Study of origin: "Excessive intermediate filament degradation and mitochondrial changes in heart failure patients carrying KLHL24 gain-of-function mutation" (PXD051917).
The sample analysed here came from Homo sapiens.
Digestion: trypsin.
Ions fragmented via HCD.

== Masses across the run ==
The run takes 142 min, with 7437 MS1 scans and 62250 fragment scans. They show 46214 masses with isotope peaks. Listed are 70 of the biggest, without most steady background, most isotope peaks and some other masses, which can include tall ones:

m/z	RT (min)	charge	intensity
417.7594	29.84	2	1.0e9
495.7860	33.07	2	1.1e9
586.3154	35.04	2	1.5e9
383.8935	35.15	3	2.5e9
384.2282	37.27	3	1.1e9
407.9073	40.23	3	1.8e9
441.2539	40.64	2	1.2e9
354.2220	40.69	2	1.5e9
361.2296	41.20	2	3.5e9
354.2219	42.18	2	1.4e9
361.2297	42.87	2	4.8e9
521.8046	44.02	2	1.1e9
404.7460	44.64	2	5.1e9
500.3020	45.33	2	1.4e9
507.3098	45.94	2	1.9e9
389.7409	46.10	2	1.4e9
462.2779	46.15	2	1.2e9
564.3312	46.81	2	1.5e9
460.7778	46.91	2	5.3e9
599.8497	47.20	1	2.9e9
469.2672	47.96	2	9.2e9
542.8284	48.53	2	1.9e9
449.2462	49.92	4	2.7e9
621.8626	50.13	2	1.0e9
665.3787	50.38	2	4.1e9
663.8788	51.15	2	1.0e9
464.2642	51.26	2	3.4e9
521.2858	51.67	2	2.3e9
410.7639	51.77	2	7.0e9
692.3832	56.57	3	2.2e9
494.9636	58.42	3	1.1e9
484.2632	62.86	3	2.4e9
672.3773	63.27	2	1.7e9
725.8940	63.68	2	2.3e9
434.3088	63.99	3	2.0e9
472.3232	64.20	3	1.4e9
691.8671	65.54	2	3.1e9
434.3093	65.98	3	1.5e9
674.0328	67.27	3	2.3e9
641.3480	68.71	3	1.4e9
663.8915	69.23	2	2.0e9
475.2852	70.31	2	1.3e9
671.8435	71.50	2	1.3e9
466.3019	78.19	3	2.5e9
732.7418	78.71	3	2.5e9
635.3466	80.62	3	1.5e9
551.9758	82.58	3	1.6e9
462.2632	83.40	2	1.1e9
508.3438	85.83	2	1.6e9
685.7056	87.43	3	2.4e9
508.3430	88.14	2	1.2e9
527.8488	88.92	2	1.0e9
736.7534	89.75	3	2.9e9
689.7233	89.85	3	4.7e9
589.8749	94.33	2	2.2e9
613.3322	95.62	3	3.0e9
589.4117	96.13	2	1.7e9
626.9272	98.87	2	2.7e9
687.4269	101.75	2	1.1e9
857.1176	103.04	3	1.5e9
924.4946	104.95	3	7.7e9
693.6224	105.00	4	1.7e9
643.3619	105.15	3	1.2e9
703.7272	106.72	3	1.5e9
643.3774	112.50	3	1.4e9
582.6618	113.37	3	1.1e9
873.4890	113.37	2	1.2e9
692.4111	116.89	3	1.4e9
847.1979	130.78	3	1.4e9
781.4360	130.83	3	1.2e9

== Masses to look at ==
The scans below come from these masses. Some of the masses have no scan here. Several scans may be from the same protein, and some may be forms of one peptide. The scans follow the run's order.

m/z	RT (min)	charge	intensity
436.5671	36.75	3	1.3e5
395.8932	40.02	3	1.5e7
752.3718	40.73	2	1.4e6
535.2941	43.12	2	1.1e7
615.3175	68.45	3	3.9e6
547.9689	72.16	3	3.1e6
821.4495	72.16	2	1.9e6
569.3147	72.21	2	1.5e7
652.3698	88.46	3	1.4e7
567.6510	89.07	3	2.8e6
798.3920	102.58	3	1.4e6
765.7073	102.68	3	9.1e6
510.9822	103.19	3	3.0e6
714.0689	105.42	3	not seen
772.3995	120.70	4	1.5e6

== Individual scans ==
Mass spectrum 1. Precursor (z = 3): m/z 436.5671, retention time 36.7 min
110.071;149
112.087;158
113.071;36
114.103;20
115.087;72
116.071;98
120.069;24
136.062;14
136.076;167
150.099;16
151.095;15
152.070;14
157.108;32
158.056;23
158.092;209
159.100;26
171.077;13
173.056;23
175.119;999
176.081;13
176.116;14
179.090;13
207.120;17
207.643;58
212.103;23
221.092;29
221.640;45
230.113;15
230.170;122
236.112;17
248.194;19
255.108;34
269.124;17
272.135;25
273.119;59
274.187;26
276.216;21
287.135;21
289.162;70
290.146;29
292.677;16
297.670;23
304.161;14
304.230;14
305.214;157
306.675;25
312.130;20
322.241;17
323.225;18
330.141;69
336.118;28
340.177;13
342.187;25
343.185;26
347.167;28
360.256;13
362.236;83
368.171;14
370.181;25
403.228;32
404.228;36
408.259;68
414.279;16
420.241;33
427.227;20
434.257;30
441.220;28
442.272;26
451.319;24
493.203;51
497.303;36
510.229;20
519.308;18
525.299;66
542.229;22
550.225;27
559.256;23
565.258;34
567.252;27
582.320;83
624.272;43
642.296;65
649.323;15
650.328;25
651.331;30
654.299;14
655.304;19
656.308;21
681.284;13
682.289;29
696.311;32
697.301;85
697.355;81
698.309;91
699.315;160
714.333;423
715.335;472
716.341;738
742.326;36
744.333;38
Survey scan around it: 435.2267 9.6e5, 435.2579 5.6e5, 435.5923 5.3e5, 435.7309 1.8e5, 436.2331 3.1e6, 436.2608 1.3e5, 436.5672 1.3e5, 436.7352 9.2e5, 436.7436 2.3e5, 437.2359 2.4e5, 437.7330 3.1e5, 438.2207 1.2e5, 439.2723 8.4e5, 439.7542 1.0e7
Top candidate: [+304.2071]-HTSISESSR - 30%
Protein: Utrophin (UTRN, P46939), if the peptide is right
Ions assigned: 175.119: y1; 565.258: y5; 442.272: b1; 221.640: b1++; 157.108: y1-H2O; 158.092: y1-NH3; 306.675: b3-H2O++; 414.279: a1; 110.071: imm. H; 112.087: imm. R-NH3; 305.214: tag ion

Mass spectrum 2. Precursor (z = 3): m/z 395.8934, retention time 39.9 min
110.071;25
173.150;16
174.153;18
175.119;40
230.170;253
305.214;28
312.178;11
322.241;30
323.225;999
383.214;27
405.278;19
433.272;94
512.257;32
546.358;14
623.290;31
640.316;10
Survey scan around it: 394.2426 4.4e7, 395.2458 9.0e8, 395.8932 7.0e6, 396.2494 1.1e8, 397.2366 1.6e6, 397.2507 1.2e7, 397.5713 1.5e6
Top candidate: [+304.2071]-QLQEAHR - 99%
Protein: Utrophin (UTRN, P46939)
Ions assigned: 175.119: y1; 312.178: y2; 383.214: y3; 512.257: y4; 640.316: y5; 433.272: b1; 546.358: b2; 623.290: y5-NH3; 405.278: a1; 110.071: imm. H; 305.214: tag ion

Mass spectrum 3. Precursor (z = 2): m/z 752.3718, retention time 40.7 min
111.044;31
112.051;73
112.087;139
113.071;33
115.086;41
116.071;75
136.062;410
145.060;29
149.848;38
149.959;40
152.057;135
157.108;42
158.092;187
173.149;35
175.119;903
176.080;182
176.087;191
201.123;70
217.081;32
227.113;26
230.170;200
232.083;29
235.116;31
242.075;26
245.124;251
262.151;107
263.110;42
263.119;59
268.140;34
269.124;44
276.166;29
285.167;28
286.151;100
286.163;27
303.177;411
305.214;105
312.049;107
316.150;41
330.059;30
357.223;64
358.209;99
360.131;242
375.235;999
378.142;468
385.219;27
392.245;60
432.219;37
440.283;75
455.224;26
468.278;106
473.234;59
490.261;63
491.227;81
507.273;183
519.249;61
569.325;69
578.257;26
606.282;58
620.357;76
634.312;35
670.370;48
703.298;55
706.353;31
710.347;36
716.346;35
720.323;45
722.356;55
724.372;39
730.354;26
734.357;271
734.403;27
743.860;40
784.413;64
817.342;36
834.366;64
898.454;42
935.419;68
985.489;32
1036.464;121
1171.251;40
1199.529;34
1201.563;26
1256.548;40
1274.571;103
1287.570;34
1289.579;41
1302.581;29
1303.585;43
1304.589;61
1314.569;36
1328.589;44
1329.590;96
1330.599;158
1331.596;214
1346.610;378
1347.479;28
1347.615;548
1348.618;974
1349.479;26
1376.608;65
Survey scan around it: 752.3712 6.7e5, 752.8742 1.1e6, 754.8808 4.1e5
Top candidate: [+304.2071]-YTTNNSSEQR - 99%
Protein: Retinoic acid receptor alpha (RARA, P10276)
Ions assigned: 175.119: y1; 303.177: y2; 432.219: y3; 519.249: y4; 606.282: y5; 720.323: y6; 834.366: y7; 935.419: y8; 1036.464: y9; 468.278: b1; 569.325: b2; 670.370: b3; 784.413: b4; 898.454: b5; 985.489: b6; 1201.563: b8; 157.108: y1-H2O; 158.092: y1-NH3; 285.167: y2-H2O; 286.151: y2-NH3; 703.298: y6-NH3; 817.342: y7-NH3; 440.283: a1; 743.860: precursor-NH3++; 112.087: imm. R-NH3; 305.214: tag ion

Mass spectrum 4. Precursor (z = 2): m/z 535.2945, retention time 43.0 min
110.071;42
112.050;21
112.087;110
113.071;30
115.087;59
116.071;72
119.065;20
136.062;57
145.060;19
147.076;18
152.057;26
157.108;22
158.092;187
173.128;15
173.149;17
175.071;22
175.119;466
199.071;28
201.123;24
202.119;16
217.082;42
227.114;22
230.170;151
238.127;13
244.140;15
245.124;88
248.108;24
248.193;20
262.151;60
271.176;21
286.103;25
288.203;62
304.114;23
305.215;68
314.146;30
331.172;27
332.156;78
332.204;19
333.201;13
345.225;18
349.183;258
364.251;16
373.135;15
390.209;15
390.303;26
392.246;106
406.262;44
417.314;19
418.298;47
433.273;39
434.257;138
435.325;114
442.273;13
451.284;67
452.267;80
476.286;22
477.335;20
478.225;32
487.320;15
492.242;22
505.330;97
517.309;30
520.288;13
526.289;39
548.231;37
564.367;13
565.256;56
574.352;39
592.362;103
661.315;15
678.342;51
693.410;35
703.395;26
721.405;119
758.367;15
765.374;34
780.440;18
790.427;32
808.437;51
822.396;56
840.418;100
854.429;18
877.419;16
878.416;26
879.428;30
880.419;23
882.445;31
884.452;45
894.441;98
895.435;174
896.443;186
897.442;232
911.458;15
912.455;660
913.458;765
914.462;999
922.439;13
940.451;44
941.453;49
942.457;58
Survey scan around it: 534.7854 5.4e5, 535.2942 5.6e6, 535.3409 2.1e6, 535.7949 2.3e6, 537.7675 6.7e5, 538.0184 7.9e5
Top candidate: [+304.2071]-SISESSR - 99%
Protein: Utrophin (UTRN, P46939) (or a close relative)
Ions assigned: 175.119: y1; 262.151: y2; 349.183: y3; 478.225: y4; 565.256: y5; 678.342: y6; 392.246: b1; 505.330: b2; 592.362: b3; 721.405: b4; 808.437: b5; 157.108: y1-H2O; 158.092: y1-NH3; 244.140: y2-H2O; 245.124: y2-NH3; 331.172: y3-H2O; 332.156: y3-NH3; 548.231: y5-NH3; 661.315: y6-NH3; 487.320: b2-H2O; 574.352: b3-H2O; 703.395: b4-H2O; 790.427: b5-H2O; 364.251: a1; 477.335: a2; 564.367: a3; 693.410: a4; 780.440: a5; 526.289: precursor-H2O++; 286.103: internal-SES-H2O; 304.114: internal-SES; 112.087: imm. R-NH3; 305.215: tag ion

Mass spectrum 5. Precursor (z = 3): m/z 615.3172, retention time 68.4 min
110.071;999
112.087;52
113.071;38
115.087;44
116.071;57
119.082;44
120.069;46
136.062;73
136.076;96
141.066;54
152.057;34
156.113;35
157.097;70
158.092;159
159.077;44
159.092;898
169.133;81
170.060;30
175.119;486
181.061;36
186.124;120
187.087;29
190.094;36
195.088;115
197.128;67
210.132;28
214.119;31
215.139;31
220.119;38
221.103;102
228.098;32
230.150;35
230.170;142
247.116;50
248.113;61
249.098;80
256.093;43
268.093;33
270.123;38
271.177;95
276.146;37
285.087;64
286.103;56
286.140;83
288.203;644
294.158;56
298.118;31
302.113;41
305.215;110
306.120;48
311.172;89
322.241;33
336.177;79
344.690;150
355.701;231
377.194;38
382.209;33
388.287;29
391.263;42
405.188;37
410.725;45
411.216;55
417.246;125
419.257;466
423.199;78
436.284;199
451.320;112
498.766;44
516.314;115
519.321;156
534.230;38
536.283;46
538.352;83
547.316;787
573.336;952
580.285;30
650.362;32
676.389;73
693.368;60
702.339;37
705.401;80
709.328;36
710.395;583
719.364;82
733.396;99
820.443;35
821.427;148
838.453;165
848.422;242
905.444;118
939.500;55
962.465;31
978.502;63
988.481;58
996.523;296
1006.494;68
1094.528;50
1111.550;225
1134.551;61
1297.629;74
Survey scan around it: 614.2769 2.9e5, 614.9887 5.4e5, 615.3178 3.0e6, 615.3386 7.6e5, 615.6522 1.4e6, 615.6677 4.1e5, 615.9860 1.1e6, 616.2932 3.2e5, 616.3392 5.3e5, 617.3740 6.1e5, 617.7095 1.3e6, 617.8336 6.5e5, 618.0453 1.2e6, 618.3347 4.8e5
Top candidate: [+304.2071]-NQWDGTQHGVELR - 99%
Protein: Utrophin (UTRN, P46939)
Ions assigned: 175.119: y1; 288.203: y2; 417.246: y3; 516.314: y4; 573.336: y5; 710.395: y6; 355.701: y6++; 838.453: y7; 939.500: y8; 996.523: y9; 498.766: y9++; 1111.550: y10; 1297.629: y11; 419.257: b1; 547.316: b2; 733.396: b3; 848.422: b4; 905.444: b5; 1006.494: b6; 1134.551: b7; 158.092: y1-NH3; 271.177: y2-NH3; 693.368: y6-NH3; 820.443: y7-H2O; 821.427: y7-NH3; 410.725: y7-H2O++; 411.216: y7-NH3++; 1094.528: y10-NH3; 988.481: b6-H2O; 391.263: a1; 519.321: a2; 705.401: a3; 978.502: a6; 141.066: internal-GT-H2O; 157.097: internal-GV; 159.077: internal-GT; 195.088: internal-HG; 286.140: internal-GVE; 294.158: internal-HGV; 302.113: internal-WD; 423.199: internal-HGVE; 110.071: imm. H; 112.087: imm. R-NH3; 159.092: imm. W; 305.215: tag ion

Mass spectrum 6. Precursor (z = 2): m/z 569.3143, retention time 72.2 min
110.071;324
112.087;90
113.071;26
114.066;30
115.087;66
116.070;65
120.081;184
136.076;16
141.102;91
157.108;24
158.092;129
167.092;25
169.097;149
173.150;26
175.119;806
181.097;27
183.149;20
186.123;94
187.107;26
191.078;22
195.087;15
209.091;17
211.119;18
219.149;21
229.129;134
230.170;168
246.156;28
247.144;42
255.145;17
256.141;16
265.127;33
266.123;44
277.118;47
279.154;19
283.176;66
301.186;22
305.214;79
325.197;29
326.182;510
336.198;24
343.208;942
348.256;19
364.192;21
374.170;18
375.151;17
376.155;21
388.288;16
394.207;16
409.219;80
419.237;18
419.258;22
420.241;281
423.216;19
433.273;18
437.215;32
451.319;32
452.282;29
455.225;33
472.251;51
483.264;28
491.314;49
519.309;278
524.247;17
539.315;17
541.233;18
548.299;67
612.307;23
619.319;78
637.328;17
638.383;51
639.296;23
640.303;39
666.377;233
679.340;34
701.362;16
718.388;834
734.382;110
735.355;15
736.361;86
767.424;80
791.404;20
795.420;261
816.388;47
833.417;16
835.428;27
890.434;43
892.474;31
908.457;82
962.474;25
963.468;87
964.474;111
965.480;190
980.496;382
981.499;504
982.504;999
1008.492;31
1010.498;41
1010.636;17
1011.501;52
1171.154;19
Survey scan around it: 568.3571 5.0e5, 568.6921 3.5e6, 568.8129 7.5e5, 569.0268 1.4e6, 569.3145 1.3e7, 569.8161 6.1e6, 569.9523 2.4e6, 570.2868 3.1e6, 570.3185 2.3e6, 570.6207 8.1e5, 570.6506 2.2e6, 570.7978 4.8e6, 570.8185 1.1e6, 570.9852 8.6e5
Top candidate: [+304.2071]-DVFEPAR - 99%
Protein: ADP-ribosylhydrolase ARH3 (ADPRS, Q9NX46)
Ions assigned: 175.119: y1; 246.156: y2; 343.208: y3; 472.251: y4; 619.319: y5; 718.388: y6; 420.241: b1; 519.309: b2; 666.377: b3; 795.420: b4; 892.474: b5; 157.108: y1-H2O; 158.092: y1-NH3; 229.129: y2-NH3; 325.197: y3-H2O; 326.182: y3-NH3; 455.225: y4-NH3; 701.362: y6-NH3; 491.314: a2; 638.383: a3; 767.424: a4; 141.102: internal-PA-CO; 169.097: internal-PA; 219.149: internal-VF-CO; 247.144: internal-VF; 277.118: internal-FE; 374.170: internal-FEP; 112.087: imm. R-NH3; 120.081: imm. F; 305.214: tag ion
Likely interfering peptide: [+304.2071]-NEMGHTPLDYAR (3+), giving 409.219: y3; 524.247: y4; 548.299: b2; 637.328: y5; 679.340: b3; 734.382: y6; 736.361: b4; 835.428: y7

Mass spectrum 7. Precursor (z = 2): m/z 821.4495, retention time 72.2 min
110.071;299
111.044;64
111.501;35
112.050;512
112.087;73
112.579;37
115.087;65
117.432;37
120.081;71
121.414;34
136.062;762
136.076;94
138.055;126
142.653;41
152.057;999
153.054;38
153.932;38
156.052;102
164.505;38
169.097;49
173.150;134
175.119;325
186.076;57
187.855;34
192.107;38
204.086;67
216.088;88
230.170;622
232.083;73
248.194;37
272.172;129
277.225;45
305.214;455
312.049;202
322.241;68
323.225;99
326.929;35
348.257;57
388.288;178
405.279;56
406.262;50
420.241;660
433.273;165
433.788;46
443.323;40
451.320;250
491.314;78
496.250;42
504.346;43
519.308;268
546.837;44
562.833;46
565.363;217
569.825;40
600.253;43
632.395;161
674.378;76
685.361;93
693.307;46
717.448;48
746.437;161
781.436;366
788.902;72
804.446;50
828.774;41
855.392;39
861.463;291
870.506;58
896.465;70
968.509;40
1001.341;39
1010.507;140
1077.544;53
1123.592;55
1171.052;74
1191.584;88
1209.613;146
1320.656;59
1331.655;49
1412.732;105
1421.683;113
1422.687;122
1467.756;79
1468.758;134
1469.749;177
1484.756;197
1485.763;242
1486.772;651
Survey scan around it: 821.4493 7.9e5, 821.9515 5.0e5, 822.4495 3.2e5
Top candidate: [+304.2071]-DVLNDSENK[+304.2071] - 99%
Protein: Utrophin (UTRN, P46939)
Ions assigned: 451.320: y1; 565.363: y2; 781.436: y4; 896.465: y5; 1010.507: y6; 1123.592: y7; 420.241: b1; 519.308: b2; 632.395: b3; 746.437: b4; 861.463: b5; 1077.544: b7; 1191.584: b8; 491.314: a2; 305.214: tag ion

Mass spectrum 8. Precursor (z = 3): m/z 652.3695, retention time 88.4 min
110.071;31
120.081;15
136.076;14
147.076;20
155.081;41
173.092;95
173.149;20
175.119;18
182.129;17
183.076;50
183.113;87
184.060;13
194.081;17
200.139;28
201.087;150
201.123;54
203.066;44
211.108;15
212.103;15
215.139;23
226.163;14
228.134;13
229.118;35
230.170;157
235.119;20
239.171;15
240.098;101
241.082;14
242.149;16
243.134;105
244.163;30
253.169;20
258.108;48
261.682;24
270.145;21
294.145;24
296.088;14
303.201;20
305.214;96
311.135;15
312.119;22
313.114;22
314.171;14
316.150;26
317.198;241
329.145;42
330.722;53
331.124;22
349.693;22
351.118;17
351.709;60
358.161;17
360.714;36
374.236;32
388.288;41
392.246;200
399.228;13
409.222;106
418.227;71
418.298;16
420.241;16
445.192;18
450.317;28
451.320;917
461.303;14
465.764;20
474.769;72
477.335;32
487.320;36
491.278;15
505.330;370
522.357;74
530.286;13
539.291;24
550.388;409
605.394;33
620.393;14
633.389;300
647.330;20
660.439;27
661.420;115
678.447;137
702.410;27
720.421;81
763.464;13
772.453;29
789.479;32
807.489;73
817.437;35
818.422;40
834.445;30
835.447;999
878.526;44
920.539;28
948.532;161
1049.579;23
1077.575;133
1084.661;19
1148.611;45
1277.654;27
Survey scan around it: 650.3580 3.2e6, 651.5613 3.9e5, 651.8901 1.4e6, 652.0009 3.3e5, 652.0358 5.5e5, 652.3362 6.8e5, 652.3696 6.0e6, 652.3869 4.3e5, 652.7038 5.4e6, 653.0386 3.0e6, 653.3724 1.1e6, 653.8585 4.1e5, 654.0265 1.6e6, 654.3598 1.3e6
Top candidate: [+304.2071]-SLQSDLEAEQVK[+304.2071] - 99%
Protein: Utrophin (UTRN, P46939)
Ions assigned: 451.320: y1; 226.163: y1++; 550.388: y2; 678.447: y3; 807.489: y4; 878.526: y5; 392.246: b1; 505.330: b2; 633.389: b3; 720.421: b4; 835.447: b5; 948.532: b6; 1077.575: b7; 1148.611: b8; 1277.654: b9; 660.439: y3-H2O; 661.420: y3-NH3; 789.479: y4-H2O; 487.320: b2-H2O; 702.410: b4-H2O; 817.437: b5-H2O; 818.422: b5-NH3; 477.335: a2; 605.394: a3; 920.539: a6; 1049.579: a7; 173.092: internal-EA-CO; 183.076: internal-EA-H2O; 200.139: internal-QV-CO; 201.087: internal-EA; 201.123: internal-DL-CO; 203.066: internal-SD; 215.139: internal-LE-CO; 228.134: internal-QV; 229.118: internal-DL; 240.098: internal-EQ-H2O; 242.149: internal-LQ; 243.134: internal-LE; 258.108: internal-EQ; 311.135: internal-AEQ-H2O; 313.114: internal-QSD-H2O; 314.171: internal-LEA; 316.150: internal-SDL; 329.145: internal-AEQ; 331.124: internal-QSD; 358.161: internal-DLE; 445.192: internal-SDLE; 305.214: tag ion

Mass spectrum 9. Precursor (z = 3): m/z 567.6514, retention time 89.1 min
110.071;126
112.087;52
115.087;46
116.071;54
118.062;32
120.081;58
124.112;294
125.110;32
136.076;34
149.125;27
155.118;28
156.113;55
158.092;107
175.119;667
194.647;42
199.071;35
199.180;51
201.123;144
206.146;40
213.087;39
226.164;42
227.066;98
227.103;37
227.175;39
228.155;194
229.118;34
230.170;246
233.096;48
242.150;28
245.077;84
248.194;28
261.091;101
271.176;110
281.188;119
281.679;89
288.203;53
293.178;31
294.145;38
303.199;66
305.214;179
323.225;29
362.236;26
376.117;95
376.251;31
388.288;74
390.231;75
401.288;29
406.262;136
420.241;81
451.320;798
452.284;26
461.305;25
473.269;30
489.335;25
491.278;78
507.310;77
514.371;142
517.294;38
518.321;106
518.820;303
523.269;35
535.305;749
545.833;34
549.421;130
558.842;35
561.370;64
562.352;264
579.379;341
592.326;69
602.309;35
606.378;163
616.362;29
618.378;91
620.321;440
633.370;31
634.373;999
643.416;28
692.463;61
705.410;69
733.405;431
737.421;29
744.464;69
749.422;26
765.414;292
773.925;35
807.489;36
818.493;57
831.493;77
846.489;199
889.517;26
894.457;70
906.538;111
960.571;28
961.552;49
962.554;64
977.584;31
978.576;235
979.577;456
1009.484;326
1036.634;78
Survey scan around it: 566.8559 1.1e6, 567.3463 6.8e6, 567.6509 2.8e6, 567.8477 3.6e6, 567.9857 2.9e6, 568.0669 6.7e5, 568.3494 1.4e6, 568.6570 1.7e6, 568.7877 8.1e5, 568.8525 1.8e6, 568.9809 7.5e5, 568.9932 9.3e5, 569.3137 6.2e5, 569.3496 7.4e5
Top candidate: [+304.2071]-TEVMEDLQK[+304.2071] - 99%
Protein: Serine/threonine-protein kinase SIK3 (SIK3, Q9Y2K2)
Ions assigned: 451.320: y1; 226.164: y1++; 579.379: y2; 692.463: y3; 807.489: y4; 406.262: b1; 535.305: b2; 634.373: b3; 765.414: b4; 894.457: b5; 1009.484: b6; 561.370: y2-H2O; 562.352: y2-NH3; 281.679: y2-NH3++; 517.294: b2-H2O; 616.362: b3-H2O; 507.310: a2; 606.378: a3; 737.421: a4; 376.117: internal-MED; 305.214: tag ion

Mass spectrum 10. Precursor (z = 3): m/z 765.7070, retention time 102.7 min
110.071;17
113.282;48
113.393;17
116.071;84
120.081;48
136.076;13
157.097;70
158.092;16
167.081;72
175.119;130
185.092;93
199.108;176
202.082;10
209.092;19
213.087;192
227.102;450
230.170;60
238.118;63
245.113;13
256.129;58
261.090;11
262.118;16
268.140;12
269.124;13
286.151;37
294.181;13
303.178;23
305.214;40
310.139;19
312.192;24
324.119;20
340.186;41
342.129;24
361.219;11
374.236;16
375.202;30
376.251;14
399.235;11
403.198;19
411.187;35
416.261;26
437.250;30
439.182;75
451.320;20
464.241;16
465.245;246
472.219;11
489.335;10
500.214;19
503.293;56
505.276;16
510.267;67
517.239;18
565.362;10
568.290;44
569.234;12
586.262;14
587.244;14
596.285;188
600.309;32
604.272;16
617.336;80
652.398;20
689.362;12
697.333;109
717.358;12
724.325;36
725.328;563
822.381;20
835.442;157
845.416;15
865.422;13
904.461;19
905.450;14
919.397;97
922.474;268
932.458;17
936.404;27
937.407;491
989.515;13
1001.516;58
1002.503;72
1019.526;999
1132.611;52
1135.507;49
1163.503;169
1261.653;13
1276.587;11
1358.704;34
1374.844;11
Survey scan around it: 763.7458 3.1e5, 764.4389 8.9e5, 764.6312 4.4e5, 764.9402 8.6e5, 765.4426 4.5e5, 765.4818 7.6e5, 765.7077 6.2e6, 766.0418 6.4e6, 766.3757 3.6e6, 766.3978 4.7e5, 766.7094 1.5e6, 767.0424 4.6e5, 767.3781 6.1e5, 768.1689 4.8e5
Top candidate: [+304.2071]-C[+57.0215]MEPDPEIPSAFNSLQR - 99%
Protein: ADP-ribosylhydrolase ARH3 (ADPRS, Q9NX46)
Ions assigned: 175.119: y1; 303.178: y2; 416.261: y3; 503.293: y4; 617.336: y5; 835.442: y7; 922.474: y8; 1019.526: y9; 510.267: y9++; 1132.611: y10; 1261.653: y11; 1358.704: y12; 465.245: b1; 596.285: b2; 725.328: b3; 822.381: b4; 937.407: b5; 1163.503: b7; 1276.587: b8; 158.092: y1-NH3; 286.151: y2-NH3; 399.235: y3-NH3; 600.309: y5-NH3; 904.461: y8-H2O; 905.450: y8-NH3; 1001.516: y9-H2O; 1002.503: y9-NH3; 919.397: b5-H2O; 437.250: a1; 568.290: a2; 697.333: a3; 1135.507: a7; 157.097: internal-PS-CO; 167.081: internal-PS-H2O; 185.092: internal-PS; 199.108: internal-EP-CO; 202.082: internal-NS; 209.092: internal-EP-H2O; 213.087: internal-PD; 227.102: internal-EP; 238.118: internal-PSA-H2O; 256.129: internal-PSA; 261.090: internal-ME; 262.118: internal-FN; 310.139: internal-PDP; 324.119: internal-EPD-H2O; 340.186: internal-PEI; 342.129: internal-EPD; 403.198: internal-PSAF; 439.182: internal-EPDP; 517.239: internal-PSAFN; 604.272: internal-PSAFNS; 120.081: imm. F; 305.214: tag ion

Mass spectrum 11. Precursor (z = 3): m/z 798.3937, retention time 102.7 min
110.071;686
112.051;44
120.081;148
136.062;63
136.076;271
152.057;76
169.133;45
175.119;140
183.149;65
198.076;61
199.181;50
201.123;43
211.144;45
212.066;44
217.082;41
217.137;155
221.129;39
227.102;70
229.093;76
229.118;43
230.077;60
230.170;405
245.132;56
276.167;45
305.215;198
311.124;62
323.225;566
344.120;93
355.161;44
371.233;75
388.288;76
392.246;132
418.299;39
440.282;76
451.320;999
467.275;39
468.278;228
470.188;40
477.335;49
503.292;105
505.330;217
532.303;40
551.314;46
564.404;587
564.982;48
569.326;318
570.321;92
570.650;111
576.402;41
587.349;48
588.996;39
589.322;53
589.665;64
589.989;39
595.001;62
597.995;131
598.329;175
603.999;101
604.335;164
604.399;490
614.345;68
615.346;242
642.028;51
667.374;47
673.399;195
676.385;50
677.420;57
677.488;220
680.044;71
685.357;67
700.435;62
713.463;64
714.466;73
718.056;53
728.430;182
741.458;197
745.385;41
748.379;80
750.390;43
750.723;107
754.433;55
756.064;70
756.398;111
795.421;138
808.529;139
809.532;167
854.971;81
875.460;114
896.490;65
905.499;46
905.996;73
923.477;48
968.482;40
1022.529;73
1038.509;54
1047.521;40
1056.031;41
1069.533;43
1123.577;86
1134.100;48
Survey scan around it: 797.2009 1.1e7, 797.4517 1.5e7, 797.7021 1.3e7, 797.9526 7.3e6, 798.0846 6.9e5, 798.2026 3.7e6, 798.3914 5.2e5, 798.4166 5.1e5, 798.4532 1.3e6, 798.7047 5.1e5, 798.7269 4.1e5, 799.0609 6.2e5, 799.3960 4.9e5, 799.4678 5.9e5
Top candidate: [+304.2071]-YTPEQDTMTFSDGLTLNR - 99%
Protein: Retinoic acid receptor alpha (RARA, P10276) (or a close relative)
Ions assigned: 175.119: y1; 503.292: y4; 673.399: y6; 875.460: y8; 1022.529: y9; 1123.577: y10; 468.278: b1; 569.326: b2; 795.421: b4; 923.477: b5; 1038.509: b6; 551.314: b2-H2O; 440.282: a1; 120.081: imm. F; 136.076: imm. Y; 305.215: tag ion

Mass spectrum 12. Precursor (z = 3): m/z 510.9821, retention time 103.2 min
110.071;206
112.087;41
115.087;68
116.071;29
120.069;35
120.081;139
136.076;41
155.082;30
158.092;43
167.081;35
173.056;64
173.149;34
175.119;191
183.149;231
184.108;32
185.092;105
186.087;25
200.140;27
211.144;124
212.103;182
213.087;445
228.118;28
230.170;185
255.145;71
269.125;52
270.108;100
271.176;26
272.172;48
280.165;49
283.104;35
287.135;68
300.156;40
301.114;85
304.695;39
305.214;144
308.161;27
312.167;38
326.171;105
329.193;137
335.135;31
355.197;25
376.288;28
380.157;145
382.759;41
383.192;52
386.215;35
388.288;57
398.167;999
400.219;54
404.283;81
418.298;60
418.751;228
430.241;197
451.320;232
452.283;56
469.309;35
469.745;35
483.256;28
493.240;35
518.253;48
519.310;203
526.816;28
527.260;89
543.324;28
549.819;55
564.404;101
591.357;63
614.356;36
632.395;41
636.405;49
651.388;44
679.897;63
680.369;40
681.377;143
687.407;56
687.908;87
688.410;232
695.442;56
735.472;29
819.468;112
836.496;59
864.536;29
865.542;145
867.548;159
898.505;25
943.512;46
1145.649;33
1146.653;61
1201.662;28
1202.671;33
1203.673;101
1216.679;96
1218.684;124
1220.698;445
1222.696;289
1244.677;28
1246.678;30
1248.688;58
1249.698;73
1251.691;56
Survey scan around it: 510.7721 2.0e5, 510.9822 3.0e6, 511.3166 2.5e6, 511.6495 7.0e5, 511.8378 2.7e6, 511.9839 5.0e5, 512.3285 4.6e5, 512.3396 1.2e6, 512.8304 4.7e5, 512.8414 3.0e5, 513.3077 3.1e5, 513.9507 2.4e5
Top candidate: [+304.2071]-FRLDMLK[+304.2071] - 45% / [+304.2071]-FRVEMIK[+304.2071] - 20%
Protein: TBC1 domain family member 1 (TBC1D1, Q86TI0), if the peptide is right
Ions assigned for the leading candidate: 451.320: y1; 564.404: y2; 695.442: y3; 452.283: b1; 304.695: b2++; 836.496: b4; 418.751: b4++; 591.357: b2-NH3; 819.468: b4-NH3; 112.087: imm. R-NH3; 120.081: imm. F; 305.214: tag ion

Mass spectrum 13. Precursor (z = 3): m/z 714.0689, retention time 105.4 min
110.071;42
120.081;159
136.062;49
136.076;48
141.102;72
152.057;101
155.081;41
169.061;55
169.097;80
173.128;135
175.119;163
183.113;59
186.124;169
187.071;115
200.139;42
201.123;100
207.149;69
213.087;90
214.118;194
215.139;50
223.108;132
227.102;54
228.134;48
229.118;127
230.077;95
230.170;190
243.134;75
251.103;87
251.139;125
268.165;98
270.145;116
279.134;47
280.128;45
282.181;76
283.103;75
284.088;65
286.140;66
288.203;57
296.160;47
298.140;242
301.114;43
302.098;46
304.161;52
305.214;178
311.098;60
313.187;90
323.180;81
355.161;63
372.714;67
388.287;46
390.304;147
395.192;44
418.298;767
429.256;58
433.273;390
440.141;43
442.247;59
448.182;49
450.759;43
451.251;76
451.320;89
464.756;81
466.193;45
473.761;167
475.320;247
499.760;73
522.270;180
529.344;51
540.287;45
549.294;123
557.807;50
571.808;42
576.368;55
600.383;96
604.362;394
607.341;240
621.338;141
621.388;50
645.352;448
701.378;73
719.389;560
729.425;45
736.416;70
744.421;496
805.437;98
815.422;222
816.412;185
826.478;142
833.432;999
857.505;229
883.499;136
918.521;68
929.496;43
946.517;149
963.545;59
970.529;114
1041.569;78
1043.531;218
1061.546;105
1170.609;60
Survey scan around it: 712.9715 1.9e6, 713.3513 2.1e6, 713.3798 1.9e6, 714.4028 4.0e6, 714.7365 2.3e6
Top candidate: [+304.2071]-QPDVILEASGPEAIQIR - 99%
Protein: Utrophin (UTRN, P46939)
Ions assigned: 175.119: y1; 288.203: y2; 529.344: y4; 600.383: y5; 729.425: y6; 826.478: y7; 883.499: y8; 970.529: y9; 1041.569: y10; 1170.609: y11; 433.273: b1; 645.352: b3; 744.421: b4; 857.505: b5; 305.214: tag ion

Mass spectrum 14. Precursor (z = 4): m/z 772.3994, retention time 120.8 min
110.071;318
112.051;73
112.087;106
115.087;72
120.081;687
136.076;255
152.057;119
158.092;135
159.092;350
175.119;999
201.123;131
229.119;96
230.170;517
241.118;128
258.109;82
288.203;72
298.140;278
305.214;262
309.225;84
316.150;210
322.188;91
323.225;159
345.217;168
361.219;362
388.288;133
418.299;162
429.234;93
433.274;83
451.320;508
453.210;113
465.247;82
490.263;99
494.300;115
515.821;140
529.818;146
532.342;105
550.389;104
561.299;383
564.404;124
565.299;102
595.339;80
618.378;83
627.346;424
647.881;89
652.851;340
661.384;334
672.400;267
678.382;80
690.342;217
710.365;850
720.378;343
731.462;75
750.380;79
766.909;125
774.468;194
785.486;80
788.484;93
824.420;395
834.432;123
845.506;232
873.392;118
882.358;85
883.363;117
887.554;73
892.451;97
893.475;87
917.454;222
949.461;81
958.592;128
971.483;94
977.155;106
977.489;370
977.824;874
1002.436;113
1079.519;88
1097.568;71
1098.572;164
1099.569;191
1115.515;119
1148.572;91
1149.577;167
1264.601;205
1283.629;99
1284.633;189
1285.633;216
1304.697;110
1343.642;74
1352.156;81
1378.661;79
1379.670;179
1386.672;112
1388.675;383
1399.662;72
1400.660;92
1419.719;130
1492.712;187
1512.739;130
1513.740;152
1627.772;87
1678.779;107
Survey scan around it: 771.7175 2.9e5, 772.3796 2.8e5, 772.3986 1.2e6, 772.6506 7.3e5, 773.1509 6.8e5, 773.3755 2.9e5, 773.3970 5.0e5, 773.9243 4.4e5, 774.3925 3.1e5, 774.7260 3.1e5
Top candidate: [+304.2071]-LRDLQGAMDDLDADMK[+304.2071]EAESVR - 99%
Protein: Utrophin (UTRN, P46939)
Ions assigned: 175.119: y1; 361.219: y3; 490.263: y4; 561.299: y5; 690.342: y6; 627.346: y8++; 720.378: y10++; 834.432: y12++; 949.461: y14++; 418.299: b1; 345.217: b3++; 494.300: b6++; 529.818: b7++; 595.339: b8++; 1304.697: b9; 652.851: b9++; 1419.719: b10; 710.365: b10++; 766.909: b11++; 824.420: b12++; 917.454: b14++; 158.092: y1-NH3; 672.400: b3-NH3; 785.486: b4-NH3; 298.140: internal-ESV-H2O; 316.150: internal-ESV; 112.087: imm. R-NH3; 305.214: tag ion

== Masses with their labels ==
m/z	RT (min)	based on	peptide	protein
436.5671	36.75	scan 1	[+304.2071]-HTSISESSR (only a guess)	UTRN, if the peptide is right
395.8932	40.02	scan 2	[+304.2071]-QLQEAHR	UTRN
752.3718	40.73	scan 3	[+304.2071]-YTTNNSSEQR	RARA
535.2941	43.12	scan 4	[+304.2071]-SISESSR	UTRN (or a close relative)
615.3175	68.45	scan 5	[+304.2071]-NQWDGTQHGVELR	UTRN
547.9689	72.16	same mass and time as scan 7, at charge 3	[+304.2071]-DVLNDSENK[+304.2071]	UTRN
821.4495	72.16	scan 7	[+304.2071]-DVLNDSENK[+304.2071]	UTRN
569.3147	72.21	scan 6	[+304.2071]-DVFEPAR	ADPRS
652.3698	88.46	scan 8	[+304.2071]-SLQSDLEAEQVK[+304.2071]	UTRN
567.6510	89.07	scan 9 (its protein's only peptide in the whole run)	[+304.2071]-TEVMEDLQK[+304.2071]	SIK3 (rests on one peptide)
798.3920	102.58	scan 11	[+304.2071]-YTPEQDTMTFSDGLTLNR	RARA (or a close relative)
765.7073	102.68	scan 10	[+304.2071]-C[+57.0215]MEPDPEIPSAFNSLQR	ADPRS
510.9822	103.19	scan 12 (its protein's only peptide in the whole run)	[+304.2071]-FRLDMLK[+304.2071] (only a guess)	TBC1D1, if the peptide is right (rests on one peptide)
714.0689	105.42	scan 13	[+304.2071]-QPDVILEASGPEAIQIR	UTRN
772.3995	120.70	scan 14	[+304.2071]-LRDLQGAMDDLDADMK[+304.2071]EAESVR	UTRN

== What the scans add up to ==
- Scans 2, 4, 5, 7, 8, 13 and 14: 7 peptides of Utrophin (UTRN, P46939). These scans cover residues 465-476, 825-831, 921-929, 1931-1947, 2315-2327, 2693-2714 and 2794-2800 of its 3433 residues. 1 of the peptides could also come from a close relative. Scan 1 may belong here too.
- Scans 3 and 11: 2 peptides of Retinoic acid receptor alpha (RARA, P10276). These scans cover residues 208-217 and 277-294 of its 462 residues. 1 of the peptides could also come from a close relative.
- Scans 6 and 10: 2 peptides of ADP-ribosylhydrolase ARH3 (ADPRS, Q9NX46). These scans cover residues 134-140 and 287-303 of its 363 residues.